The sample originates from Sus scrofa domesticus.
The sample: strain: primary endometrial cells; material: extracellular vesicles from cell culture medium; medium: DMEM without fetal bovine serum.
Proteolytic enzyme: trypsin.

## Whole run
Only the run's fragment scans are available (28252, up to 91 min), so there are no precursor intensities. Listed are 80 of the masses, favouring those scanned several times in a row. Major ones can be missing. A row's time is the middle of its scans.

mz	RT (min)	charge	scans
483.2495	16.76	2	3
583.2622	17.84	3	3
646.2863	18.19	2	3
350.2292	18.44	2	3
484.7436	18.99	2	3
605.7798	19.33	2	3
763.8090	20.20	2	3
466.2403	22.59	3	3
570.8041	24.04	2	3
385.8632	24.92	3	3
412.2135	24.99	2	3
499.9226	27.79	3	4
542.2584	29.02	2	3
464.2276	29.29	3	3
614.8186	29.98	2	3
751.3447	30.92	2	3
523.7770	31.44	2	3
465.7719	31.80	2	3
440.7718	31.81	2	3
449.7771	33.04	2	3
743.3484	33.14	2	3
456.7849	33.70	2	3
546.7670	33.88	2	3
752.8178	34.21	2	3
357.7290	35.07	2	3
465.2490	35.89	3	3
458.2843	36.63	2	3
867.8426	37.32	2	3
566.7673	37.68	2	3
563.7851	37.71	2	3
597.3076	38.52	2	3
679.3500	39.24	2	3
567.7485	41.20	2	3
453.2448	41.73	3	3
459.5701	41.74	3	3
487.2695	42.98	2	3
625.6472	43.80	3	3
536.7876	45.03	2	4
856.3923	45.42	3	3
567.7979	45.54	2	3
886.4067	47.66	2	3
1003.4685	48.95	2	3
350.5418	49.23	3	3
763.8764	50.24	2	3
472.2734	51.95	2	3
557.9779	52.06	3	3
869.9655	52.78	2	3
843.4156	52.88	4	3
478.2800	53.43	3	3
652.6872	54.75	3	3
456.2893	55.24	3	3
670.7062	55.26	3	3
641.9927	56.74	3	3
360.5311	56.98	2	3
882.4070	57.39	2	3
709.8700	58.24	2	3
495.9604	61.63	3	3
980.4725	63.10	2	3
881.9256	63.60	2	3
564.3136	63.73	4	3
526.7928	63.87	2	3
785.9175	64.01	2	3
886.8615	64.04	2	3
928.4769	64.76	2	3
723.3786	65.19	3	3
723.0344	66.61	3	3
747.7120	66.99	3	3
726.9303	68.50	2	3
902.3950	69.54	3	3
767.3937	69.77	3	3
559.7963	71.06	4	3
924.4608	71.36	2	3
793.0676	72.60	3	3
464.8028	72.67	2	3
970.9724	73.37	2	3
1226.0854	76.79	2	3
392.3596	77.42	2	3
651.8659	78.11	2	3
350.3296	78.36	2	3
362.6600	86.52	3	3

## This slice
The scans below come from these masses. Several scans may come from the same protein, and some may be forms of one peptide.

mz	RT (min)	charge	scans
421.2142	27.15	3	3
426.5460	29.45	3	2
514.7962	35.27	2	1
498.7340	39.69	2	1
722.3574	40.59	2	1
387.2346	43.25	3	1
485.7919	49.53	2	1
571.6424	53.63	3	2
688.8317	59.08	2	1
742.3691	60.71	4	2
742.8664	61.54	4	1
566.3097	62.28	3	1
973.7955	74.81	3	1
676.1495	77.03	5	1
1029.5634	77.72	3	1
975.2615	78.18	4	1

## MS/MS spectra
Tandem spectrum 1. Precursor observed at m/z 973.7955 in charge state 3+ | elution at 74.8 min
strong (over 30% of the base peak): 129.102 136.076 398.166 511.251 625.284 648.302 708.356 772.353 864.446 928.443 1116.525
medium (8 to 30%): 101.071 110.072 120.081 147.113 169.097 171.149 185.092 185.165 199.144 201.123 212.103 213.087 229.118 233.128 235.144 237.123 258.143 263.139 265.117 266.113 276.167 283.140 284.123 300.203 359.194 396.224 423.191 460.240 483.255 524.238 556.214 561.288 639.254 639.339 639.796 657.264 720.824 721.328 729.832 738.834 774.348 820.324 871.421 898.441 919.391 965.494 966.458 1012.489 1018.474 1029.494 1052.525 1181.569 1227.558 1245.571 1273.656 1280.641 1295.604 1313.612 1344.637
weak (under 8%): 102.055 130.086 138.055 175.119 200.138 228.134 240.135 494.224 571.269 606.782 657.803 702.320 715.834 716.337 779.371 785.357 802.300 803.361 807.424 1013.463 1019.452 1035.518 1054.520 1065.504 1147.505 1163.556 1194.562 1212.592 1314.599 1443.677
Fragment ions: Y immonium 136.076, b(5) 511.251, b(4) 398.166, y(6) 772.353, y(8) 928.443, y(1)-H2O 129.102, b(13)-H2O^2 648.302, y(6)-CH4SO 708.356, y(5) 625.284, y(10) 1116.525, y(8)-CH4SO 864.446, y(4) 524.238, y(11) 1245.571, y(10)-CH4SO 1052.525, PAN internal 283.140, y(11)-CH4SO 1181.569, y(3) 423.191, b(3) 284.123, y(12)-CH4SO 1280.641, y(5)-CH4SO 561.288, F immonium 120.081, y(9) 1029.494, y(12) 1344.637, y(9)-CH4SO 965.494, b(2) 213.087, b(14)-H2O^2 729.832, a(2) 185.092, b(13)-H2O 1295.604, y(4)-CH4SO 460.240, a(5) 483.255, VE internal 229.118, PA internal 169.097, b(13) 1313.612, TY internal 265.117, y(7) 871.421, YV-CO internal 235.144, VE-CO internal 201.123, y(1) 147.113, y(2)-H2O 258.143, TY-CO internal 237.123, b(6) 639.339, VV internal 199.144, PANI internal 396.224, b(8) 898.441, VV-CO internal 171.149, YV internal 263.139, y(11)-H2O 1227.558, y(3)^2 212.103, y(3)-CH4SO 359.194, b(14)^2 738.834, b(3)-H2O 266.113, b(5)-NH3 494.224, y(7)-CH4SO 807.424, b(21)-H2O^2 1065.504, y(1)-NH3 130.086, b(9) 1013.463, b(11)^2 571.269, b(12)-H2O 1194.562, b(15)-H2O^2 779.371, NI-CO internal 200.138, NI internal 228.134, b(12)^2 606.782, E immonium 102.055
Possible sequences:
1. DPANIKW[+15.9949]GDAGATYVVESTGVFTTM[+15.9949]EK [moderate, 70%]
2. something unlisted [very weak, 30%]
Source protein: Glyceraldehyde-3-phosphate dehydrogenase (GAPDH, P00355), if the peptide is right

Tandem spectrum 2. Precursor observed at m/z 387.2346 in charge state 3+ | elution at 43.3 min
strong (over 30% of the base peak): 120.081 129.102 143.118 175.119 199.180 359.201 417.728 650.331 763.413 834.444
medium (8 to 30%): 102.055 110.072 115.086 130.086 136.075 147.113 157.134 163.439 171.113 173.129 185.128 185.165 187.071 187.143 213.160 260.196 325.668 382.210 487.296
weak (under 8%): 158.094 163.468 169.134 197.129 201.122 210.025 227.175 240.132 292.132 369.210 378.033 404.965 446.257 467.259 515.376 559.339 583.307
Fragment ions: a(2) 199.180, y(7) 834.444, y(3) 359.201, y(7)^2 417.728, y(5) 650.331, VA-CO internal 143.118, y(6) 763.413, y(1) 175.119, y(4) 487.296, AL-CO internal 157.134, AL internal 185.128, y(6)^2 382.210, VA internal 171.113, IV-CO internal 185.165, y(5)^2 325.668, IV internal 213.160, M[+31.9898]K internal 292.132, y(8)^2 467.259, y(1)-NH3 158.094, b(2) 227.175
Possible sequences:
1. LIVALM[+31.9898]KPSR [strong, 90%]
Source protein: Annexin (ANXA5, A0A8D0QF74)

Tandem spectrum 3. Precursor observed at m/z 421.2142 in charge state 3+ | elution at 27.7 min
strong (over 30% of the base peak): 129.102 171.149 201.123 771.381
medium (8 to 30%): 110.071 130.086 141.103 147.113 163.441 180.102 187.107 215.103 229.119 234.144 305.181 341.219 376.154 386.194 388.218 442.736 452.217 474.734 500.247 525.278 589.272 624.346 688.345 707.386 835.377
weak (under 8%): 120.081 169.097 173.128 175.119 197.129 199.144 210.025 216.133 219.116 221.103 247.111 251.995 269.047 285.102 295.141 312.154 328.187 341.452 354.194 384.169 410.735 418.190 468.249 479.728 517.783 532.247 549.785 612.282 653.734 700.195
Fragment ions: a(2) 171.149, y(1)-H2O 129.102, y(7)-CH4SO 771.381, y(5)-CH4SO 525.278, y(6)-CH4SO 624.346, y(5) 589.272, y(8)-CH4SO^2 442.736, y(6) 688.345, y(9)-CH4SO^2 500.247, y(1) 147.113, y(2) 234.144, H immonium 110.071, y(7)-CH4SO^2 386.194, y(4) 452.217, y(1)-NH3 130.086, y(3) 305.181, y(4)-CH4SO 388.218, y(8)^2 474.734, DLM[+15.9949] internal 376.154, y(7) 835.377, b(2) 199.144, VDL internal 328.187, M[+15.9949]VH internal 384.169, y(7)^2 418.190, y(5)^2 295.141, y(9)^2 532.247, y(2)-H2O 216.133
Possible sequences:
1. VVDLM[+15.9949]VHM[+15.9949]ASK [very strong, 99%]
Source protein: Glyceraldehyde-3-phosphate dehydrogenase (GAPDH, P00355)

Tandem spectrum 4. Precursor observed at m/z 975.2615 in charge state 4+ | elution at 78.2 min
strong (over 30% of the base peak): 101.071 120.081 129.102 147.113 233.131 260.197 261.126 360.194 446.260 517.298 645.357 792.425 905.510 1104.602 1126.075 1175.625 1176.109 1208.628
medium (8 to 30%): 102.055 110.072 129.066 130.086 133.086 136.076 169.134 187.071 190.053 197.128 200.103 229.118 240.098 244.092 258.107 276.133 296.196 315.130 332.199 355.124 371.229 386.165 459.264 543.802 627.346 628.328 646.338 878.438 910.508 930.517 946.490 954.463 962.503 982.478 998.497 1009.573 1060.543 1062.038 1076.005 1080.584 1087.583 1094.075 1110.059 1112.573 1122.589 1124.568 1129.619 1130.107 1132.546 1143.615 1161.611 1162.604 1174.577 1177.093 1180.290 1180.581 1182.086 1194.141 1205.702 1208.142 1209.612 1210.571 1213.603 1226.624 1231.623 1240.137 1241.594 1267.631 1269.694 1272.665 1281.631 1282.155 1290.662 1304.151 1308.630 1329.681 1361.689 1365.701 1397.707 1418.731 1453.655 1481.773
Fragment ions: b(3) 360.194, y(7) 792.425, a(2) 233.131, y(8) 905.510, b(2) 261.126, y(5) 517.298, y(11) 1175.625, F immonium 120.081, b(20)^2 1126.075, y(1)-H2O 129.102, y(10) 1104.602, Q immonium 101.071, y(6) 645.357, y(2) 260.197, y(4) 446.260, y(1) 147.113, b(22)^2 1240.137, b(22)-NH3^2 1231.623, y(10)-NH3 1087.583, y(12) 1290.662, QA internal 200.103, y(6)-NH3 628.328, b(11)-CH4SO 1205.702, b(11) 1269.694, b(24)^2 1361.689, DA internal 187.071, b(3)-CH4SO 296.196, b(4) 459.264, FQ internal 276.133, QD internal 244.092, y(1)-NH3 130.086, EQ internal 258.107, b(19)^2 1062.038, b(2)-CH4SO 197.128, y(13) 1418.731, EQ-H2O internal 240.098, y(12)-H2O 1272.665, QDA internal 315.130, E immonium 102.055, b(13) 1481.773, y(3)-H2O 371.229, b(23)^2 1304.151, AG internal 129.066, y(6)-H2O 627.346, y(10)-H2O^2 543.802, DAQA internal 386.165, ID internal 229.118, a(3) 332.199
Possible sequences:
1. M[+15.9949]LVVLLQANRDPDGRIDEAQVEQDAQALFQAGELK at M+1 [strong, 90%]
Source protein: Annexin (ANXA5, A0A8D0QF74)

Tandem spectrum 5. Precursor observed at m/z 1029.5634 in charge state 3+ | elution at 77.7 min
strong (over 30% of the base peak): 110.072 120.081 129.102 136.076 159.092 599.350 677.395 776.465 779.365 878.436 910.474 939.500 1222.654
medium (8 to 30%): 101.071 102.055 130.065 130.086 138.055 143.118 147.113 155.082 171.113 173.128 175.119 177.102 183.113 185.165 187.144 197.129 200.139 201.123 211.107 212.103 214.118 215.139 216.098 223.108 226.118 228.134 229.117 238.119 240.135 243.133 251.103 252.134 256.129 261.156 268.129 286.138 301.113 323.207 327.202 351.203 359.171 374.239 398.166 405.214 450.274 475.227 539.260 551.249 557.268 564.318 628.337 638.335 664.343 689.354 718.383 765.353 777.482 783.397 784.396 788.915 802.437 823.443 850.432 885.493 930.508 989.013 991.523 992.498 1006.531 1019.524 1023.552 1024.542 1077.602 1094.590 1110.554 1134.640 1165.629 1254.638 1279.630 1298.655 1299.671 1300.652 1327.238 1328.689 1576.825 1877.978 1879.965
Fragment ions: F immonium 120.081, y(5) 599.350, y(12) 1222.654, y(1)-H2O 129.102, H immonium 110.072, y(19)^2 939.500, y(8) 910.474, a(2) 201.123, b(3) 286.138, y(19) 1877.978, b(2) 229.117, y(27)^2 1327.238, b(2)-H2O 211.107, PPGV internal 351.203, y(10) 1094.590, y(9) 1023.552, VNI internal 327.202, VGA internal 228.134, y(11) 1165.629, a(1) 102.055, y(7) 823.443, GPT-H2O internal 238.119, Q immonium 101.071, y(2) 261.156, PGFG internal 359.171, y(16) 1576.825, y(1) 147.113, PPG internal 252.134, b(3)-H2O 268.129, b(8) 13C 784.396, y(3) 374.239, y(16)^2 788.915, y(1)-NH3 130.086, y(20)^2 989.013, GPT internal 256.129, PGFGPT internal 557.268, y(9)-NH3 1006.531, b(8) 783.397
Possible sequences:
1. EVGFPPGVVNIVPGFGPTVGAAISSHPQINK at M+1 [strong, 95%]
Source protein: Aldehyde dehydrogenase 1A1 (ALDH1A3, A0A4X1UHT5)

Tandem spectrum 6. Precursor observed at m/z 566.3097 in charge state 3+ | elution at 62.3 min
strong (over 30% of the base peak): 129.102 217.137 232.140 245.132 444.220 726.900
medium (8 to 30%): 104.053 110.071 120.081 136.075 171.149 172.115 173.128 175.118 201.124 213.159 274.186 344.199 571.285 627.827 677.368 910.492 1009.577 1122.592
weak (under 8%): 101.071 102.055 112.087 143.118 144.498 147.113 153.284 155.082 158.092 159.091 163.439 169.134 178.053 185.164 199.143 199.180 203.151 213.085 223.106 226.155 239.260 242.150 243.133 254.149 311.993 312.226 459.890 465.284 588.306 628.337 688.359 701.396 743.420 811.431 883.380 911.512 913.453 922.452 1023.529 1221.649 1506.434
Fragment ions: y(2) 232.140, a(2) 217.137, y(4) 444.220, b(2) 245.132, y(13)^2 726.900, y(12)^2 677.368, M immonium 104.053, y(11)^2 627.827, y(1) 175.118, VV-CO internal 171.149, y(10)^2 571.285, LV internal 213.159, b(3) 344.199, VV internal 199.143, LV-CO internal 185.164, Q immonium 101.071, y(1)-NH3 158.092, LVV internal 312.226, R-NH3 immonium 112.087, DP internal 213.085, LQ internal 242.150
Possible sequences:
1. MLVVLLQANRDPDGR [very strong, 99%]
Source protein: Annexin (ANXA5, A0A8D0QF74)

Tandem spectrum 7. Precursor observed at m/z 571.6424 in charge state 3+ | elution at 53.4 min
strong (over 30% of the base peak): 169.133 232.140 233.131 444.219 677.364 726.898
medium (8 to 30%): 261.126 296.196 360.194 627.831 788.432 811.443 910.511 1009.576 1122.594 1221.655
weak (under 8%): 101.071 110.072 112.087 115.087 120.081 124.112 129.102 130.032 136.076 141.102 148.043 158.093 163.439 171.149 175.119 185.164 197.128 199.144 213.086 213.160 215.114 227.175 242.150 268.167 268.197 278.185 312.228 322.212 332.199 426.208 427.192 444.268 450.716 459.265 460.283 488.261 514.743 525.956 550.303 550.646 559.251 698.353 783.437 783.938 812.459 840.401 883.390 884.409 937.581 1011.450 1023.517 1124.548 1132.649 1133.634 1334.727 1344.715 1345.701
Relative to scan 6, this peptide measures about 16.00 Da heavier. The peaks in common include that scan's y(1), y(2), y(4), y(11)^2, y(12)^2 and y(13)^2. Shifted by that mass: scan 6's b(2) to 261.126, b(3) to 360.194.
Fragment ions: y(2) 232.140, y(4) 444.219, a(2) 233.131, y(12)^2 677.364, y(13)^2 726.898, b(3) 360.194, b(2) 261.126, y(11)^2 627.831, b(3)-CH4SO 296.196, b(2)-CH4SO 197.128, y(1) 175.119, LV internal 213.160, LV-CO internal 185.164, y(2)-NH3 215.114, y(10)-NH3 1124.548, y(1)-NH3 158.093, VV internal 199.144, VV-CO internal 171.149, y(14)^2 13C 783.938, y(9)-NH3 1011.450, y(14)^2 783.437, LVV internal 312.228, y(9)^2 514.743, y(4)-NH3 427.192, LQ internal 242.150, y(4)-H2O 426.208, a(3) 332.199, R-NH3 immonium 112.087, LL internal 227.175, DP internal 213.086, Q immonium 101.071, y(5) 559.251, y(8)^2 450.716, b(4) 459.265
Possible sequences:
1. M[+15.9949]LVVLLQANRDPDGR [very strong, 99%]
Source protein: Annexin (ANXA5, A0A8D0QF74)

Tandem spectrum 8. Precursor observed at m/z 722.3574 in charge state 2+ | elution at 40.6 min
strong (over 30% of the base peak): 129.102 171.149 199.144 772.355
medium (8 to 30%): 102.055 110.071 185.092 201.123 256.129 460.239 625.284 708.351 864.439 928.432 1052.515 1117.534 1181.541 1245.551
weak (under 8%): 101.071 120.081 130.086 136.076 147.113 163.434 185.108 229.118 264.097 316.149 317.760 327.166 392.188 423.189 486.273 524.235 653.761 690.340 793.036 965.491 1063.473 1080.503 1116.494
Fragment ions: a(2) 171.149, b(2) 199.144, y(6) 772.355, y(1)-H2O 129.102, y(8) 928.432, y(5) 625.284, y(6)-CH4SO 708.351, y(10)-CH4SO 1052.515, E immonium 102.055, y(4)-CH4SO 460.239, y(8)-CH4SO 864.439, y(11) 1245.551, VE-CO internal 201.123, y(9)-CH4SO 965.491, y(3) 423.189, y(4) 524.235, VE internal 229.118, y(1) 147.113, F immonium 120.081, y(1)-NH3 130.086, VES internal 316.149
Possible sequences:
1. VVESTGVFTTM[+15.9949]EK [very strong, 99%]
Source protein: Glyceraldehyde-3-phosphate dehydrogenase (GAPDH, P00355)

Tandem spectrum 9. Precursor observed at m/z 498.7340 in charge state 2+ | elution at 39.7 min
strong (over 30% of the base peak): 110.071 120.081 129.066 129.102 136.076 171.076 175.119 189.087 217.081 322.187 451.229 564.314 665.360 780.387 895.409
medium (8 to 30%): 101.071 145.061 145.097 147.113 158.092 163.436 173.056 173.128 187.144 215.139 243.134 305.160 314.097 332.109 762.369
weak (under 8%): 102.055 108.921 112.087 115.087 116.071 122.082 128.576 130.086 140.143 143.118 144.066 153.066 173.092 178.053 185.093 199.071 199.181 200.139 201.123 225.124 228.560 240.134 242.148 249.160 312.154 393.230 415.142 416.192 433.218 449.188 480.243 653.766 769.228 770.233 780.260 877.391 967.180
Fragment ions: y(6) 780.387, b(2) 217.081, y(2) 322.187, a(2) 189.087, y(1) 175.119, y(5) 665.360, y(3) 451.229, y(4) 564.314, F immonium 120.081, y(7) 895.409, y(1)-NH3 158.092, b(3) 332.109, y(2)-NH3 305.160, TI-CO internal 187.144, b(3)-H2O 314.097, TI internal 215.139, IE internal 243.134, b(4)-H2O 415.142, E immonium 102.055, b(2)-H2O 199.071, IE-H2O internal 225.124, y(3)-H2O 433.218, R-NH3 immonium 112.087
Possible sequences:
1. TDDTIEFR [very strong, 99%]
Source protein: Complement factor H isoform a (A0A480TLF3)

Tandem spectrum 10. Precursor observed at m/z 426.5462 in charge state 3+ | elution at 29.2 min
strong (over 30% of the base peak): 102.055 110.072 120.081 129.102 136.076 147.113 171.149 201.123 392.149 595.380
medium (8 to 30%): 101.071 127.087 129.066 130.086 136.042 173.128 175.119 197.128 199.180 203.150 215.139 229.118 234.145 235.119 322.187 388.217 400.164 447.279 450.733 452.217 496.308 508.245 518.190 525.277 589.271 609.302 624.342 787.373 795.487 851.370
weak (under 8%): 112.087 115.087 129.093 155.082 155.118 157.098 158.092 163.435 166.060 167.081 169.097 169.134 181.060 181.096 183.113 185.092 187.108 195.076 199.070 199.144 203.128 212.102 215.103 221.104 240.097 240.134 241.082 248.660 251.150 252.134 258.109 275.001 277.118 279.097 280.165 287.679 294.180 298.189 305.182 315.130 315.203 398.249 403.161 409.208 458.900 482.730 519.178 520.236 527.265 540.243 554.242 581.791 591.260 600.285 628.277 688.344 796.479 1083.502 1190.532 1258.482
Compared with scan 3, this peptide measures about 16.00 Da heavier. Shared peaks include that scan's b(2), y(1), y(2), y(3), y(4), y(5) and y(6). Moved by the same mass, divided by the ion's charge: that scan's y(7) to 851.370, y(8)^2 to 482.730, y(9)^2 to 540.243.
Fragment ions: y(1)-H2O 129.102, a(2) 171.149, H immonium 110.072, DLM[+31.9898] internal 392.149, y(1) 147.113, y(5)-CH4SO 525.277, y(7)-CH4SO 787.373, y(1)-NH3 130.086, y(7) 851.370, y(4)-CH4SO 388.217, y(5) 589.271, y(6)-CH4SO 624.342, y(9)-CH4SO^2 508.245, y(2) 234.145, M[+31.9898]VH internal 400.164, y(8)-CH4SO^2 450.733, y(4) 452.217, y(6) 688.344, y(8)^2 482.730, y(9)^2 540.243, b(2) 199.144, y(3) 305.182
Possible sequences:
1. VVDLM[+31.9898]VHM[+15.9949]ASK [moderate, 75%]
2. something unlisted [very weak, 25%]
Source protein: Glyceraldehyde-3-phosphate dehydrogenase (GAPDH, P00355), if the peptide is right

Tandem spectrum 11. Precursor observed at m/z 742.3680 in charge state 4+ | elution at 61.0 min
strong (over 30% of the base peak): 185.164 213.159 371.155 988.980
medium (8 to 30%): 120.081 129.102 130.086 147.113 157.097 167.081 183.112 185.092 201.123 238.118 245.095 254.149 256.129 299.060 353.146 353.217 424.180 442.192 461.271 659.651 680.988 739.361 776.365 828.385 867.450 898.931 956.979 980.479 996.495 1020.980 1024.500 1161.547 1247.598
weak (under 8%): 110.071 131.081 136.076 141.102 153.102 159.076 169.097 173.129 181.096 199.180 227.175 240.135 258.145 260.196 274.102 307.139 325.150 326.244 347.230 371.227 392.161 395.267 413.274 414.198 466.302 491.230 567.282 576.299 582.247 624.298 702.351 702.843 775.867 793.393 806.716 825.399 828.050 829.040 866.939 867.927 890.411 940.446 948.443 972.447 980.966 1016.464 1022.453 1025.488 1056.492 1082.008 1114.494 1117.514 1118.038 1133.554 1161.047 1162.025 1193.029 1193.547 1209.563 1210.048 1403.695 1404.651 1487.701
Fragment ions: a(2) 185.164, b(2) 213.159, PSAD internal 371.155, y(17)^2 1020.980, PSADA internal 442.192, y(4) 461.271, y(7) 867.450, SAP-H2O internal 238.118, F immonium 120.081, y(1)-H2O 129.102, y(22)^3 13C 828.385, y(17)^3 680.988, y(1) 147.113, SAP internal 256.129, y(8) 996.495, y(10) 1247.598, y(6) 739.361, y(1)-NH3 130.086, SAD internal 274.102, b(4)-H2O 395.267, y(22)^3 828.050, y(5) 576.299, b(3) 326.244, y(3) 347.230, b(5)-H2O 466.302, y(9) 1133.554, b(26)^3 940.446, y(18)^2 1056.492, H immonium 110.071, y(16)^2 972.447, y(9)^2 567.282, y(2) 260.196, y(10)^2 624.298, y(21)^2 1193.029, b(4) 413.274, Y immonium 136.076
Possible sequences:
1. VIISAPSADAPMFVMGMNHEKYDNSLK at M+1 [very strong, 99%]
Source protein: a variant or close relative of Glyceraldehyde-3-phosphate dehydrogenase (GAPDH, P00355)

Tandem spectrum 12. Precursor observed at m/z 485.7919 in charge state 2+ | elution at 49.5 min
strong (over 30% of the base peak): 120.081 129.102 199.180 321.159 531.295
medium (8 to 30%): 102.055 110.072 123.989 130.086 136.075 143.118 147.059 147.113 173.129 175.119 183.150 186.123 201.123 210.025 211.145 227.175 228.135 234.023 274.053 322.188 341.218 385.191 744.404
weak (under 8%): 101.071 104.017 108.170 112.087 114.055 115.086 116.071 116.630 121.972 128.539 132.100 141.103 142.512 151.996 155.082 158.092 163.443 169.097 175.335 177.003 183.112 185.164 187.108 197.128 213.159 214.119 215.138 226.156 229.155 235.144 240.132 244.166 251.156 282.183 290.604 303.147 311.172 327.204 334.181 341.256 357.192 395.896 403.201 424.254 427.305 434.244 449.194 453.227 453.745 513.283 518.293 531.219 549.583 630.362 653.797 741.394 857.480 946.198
Fragment ions: y(4) 531.295, y(2) 321.159, a(2) 199.180, y(1)-H2O 129.102, b(2) 227.175, PLC[+71.0371] internal 385.191, b(3) 341.218, y(1) 147.113, y(6) 744.404, y(1)-NH3 130.086, y(5) 630.362, y(3) 434.244, NVP internal 311.172, y(4)-H2O 513.283, y(2)-H2O 303.147, LNVP internal 424.254, LNV internal 327.204
Possible sequences:
1. ILNVPLC[+71.0371]K [strong, 90%]
Source protein: Folate receptor 3 (gamma) (FOLR1, A0A8D1AUS2)

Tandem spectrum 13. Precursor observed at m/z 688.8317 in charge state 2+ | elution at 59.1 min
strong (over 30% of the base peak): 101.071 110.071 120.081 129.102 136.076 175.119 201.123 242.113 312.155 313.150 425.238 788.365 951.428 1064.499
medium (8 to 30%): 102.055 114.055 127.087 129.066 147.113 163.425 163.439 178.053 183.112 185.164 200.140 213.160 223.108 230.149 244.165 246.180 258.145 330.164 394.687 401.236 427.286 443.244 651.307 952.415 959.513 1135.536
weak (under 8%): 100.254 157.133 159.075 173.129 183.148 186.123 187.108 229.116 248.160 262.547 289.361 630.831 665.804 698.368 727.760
Fragment ions: b(3) 313.150, b(2) 242.113, Y immonium 136.076, F immonium 120.081, y(6) 788.365, y(7) 951.428, y(1) 175.119, Q immonium 101.071, H immonium 110.071, y(8) 1064.499, y(5) 651.307, y(6)^2 394.687, y(9) 1135.536, E immonium 102.055, b(1) 114.055
Possible sequences:
1. [+42.0106]-AQALYHEEFAR [very strong, 99%]
Source protein: Scinderin (SCIN, A0A8D0I3T1)

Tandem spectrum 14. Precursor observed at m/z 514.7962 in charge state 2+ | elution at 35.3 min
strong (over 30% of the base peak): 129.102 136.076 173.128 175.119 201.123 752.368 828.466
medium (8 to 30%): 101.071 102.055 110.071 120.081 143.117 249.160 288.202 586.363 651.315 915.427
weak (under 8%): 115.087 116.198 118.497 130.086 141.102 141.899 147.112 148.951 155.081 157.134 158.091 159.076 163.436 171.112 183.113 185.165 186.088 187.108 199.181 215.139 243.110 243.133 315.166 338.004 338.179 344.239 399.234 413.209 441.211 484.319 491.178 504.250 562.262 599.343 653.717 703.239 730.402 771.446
Fragment ions: a(2) 173.128, y(8) 828.466, y(1) 175.119, b(2) 201.123, y(5) 586.363, y(2) 288.202, Q immonium 101.071, LG-CO internal 143.117, y(7) 771.446, b(2)-H2O 183.113, GGQ internal 243.110, LG internal 171.112, y(1)-NH3 158.091, GQ internal 186.088, b(4) 315.166, y(3)-NH3 399.234
Possible sequences:
1. SLGGQAVQIR [very strong, 99%]
Source protein: Scinderin (SCIN, A0A8D0I3T1)

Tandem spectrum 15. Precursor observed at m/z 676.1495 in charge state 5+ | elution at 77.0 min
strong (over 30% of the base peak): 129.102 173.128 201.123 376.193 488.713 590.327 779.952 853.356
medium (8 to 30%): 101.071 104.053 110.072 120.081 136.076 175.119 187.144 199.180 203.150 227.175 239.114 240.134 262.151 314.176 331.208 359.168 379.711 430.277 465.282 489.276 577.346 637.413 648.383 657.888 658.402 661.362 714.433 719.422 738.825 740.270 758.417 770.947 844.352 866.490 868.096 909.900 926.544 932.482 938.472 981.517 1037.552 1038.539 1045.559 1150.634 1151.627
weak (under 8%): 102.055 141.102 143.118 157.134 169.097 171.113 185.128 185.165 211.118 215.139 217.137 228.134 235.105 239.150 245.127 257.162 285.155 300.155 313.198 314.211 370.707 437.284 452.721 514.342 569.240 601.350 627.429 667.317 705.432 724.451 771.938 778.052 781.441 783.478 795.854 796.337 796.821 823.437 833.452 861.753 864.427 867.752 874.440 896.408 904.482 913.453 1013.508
Fragment ions: no ion series assigned
Possible sequences: no reliable match

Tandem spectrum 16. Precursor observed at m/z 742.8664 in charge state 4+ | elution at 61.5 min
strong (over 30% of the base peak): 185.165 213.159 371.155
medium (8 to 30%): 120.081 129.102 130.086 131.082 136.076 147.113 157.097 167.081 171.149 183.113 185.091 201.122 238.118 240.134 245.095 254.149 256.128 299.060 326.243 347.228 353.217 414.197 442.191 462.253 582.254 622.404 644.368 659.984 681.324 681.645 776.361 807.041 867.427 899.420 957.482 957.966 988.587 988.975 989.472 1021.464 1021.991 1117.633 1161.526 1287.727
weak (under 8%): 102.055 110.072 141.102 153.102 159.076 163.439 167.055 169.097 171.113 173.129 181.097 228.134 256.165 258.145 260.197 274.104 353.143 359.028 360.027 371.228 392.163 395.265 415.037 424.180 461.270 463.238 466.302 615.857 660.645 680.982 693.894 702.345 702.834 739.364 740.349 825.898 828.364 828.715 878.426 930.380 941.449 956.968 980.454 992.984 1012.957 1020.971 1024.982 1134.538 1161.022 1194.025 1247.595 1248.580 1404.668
Fragment ions: a(2) 185.165, b(2) 213.159, PSAD internal 371.155, PSADA internal 442.191, y(3) 347.228, precursor^3 989.472, y(1)-H2O 129.102, F immonium 120.081, SAP-H2O internal 238.118, y(4) 462.253, y(1) 147.113, y(17)^2 1021.464, SAP internal 256.128, Y immonium 136.076, y(1)-NH3 130.086, b(3) 326.243, y(8)-NH3 980.454, y(2) 260.197, y(10) 1248.580, H immonium 110.072, SAD internal 274.104, b(4)-H2O 395.265, y(6) 740.349, b(5)-H2O 466.302, y(22)^3 828.364, y(9) 1134.538, E immonium 102.055, y(17)-NH3^2 1012.957
Possible sequences:
1. VIISAPSADAPMFVMGMNHEKYDN[+0.9840]SLK at M+2 [moderate, 65%]
2. VIISAPSADAPMFVMGMNHEKYDNSLK at M+3 [very weak, 20%]
3. something unlisted [very weak, 15%]
Deamidation and a 13C precursor both add about 1 Da.
Source protein: a variant or close relative of Glyceraldehyde-3-phosphate dehydrogenase (GAPDH, P00355)

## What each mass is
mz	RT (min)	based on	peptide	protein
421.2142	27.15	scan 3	VVDLM[+15.9949]VHM[+15.9949]ASK	GAPDH
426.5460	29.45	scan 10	VVDLM[+31.9898]VHM[+15.9949]ASK (uncertain)	GAPDH, if the peptide is right
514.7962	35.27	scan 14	SLGGQAVQIR	SCIN
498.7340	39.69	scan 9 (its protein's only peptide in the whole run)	TDDTIEFR	Complement factor H isoform a (A0A480TLF3) (rests on one peptide)
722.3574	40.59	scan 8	VVESTGVFTTM[+15.9949]EK	GAPDH
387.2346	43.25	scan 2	LIVALM[+31.9898]KPSR	ANXA5
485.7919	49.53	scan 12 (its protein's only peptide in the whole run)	ILNVPLC[+71.0371]K	FOLR1 (rests on one peptide)
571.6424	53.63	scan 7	M[+15.9949]LVVLLQANRDPDGR	ANXA5
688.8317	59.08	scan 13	[+42.0106]-AQALYHEEFAR	SCIN
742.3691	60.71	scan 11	VIISAPSADAPMFVMGMNHEKYDNSLK at M+1	a variant or close relative of GAPDH
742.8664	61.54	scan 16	VIISAPSADAPMFVMGMNHEKYDN[+0.9840]SLK at M+2 (uncertain)	a variant or close relative of GAPDH
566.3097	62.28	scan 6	MLVVLLQANRDPDGR	ANXA5
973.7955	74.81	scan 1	DPANIKW[+15.9949]GDAGATYVVESTGVFTTM[+15.9949]EK (uncertain)	GAPDH, if the peptide is right
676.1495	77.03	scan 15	not assigned	-
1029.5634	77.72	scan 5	EVGFPPGVVNIVPGFGPTVGAAISSHPQINK at M+1	ALDH1A3
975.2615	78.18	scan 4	M[+15.9949]LVVLLQANRDPDGRIDEAQVEQDAQALFQAGELK at M+1	ANXA5

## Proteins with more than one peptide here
- Scans 2, 4, 6 and 7: 3 peptides of Annexin (ANXA5, A0A8D0QF74). These scans cover residues 80-89 and 152-186 of its 321 residues.
- Scans 3, 8, 11 and 16: 3 peptides of Glyceraldehyde-3-phosphate dehydrogenase (GAPDH, P00355) or of its close relatives. Scans 1 and 10 may belong here too.
- Scans 13 and 14: 2 peptides of Scinderin (SCIN, A0A8D0I3T1). These scans cover residues 2-12 and 463-472 of its 715 residues.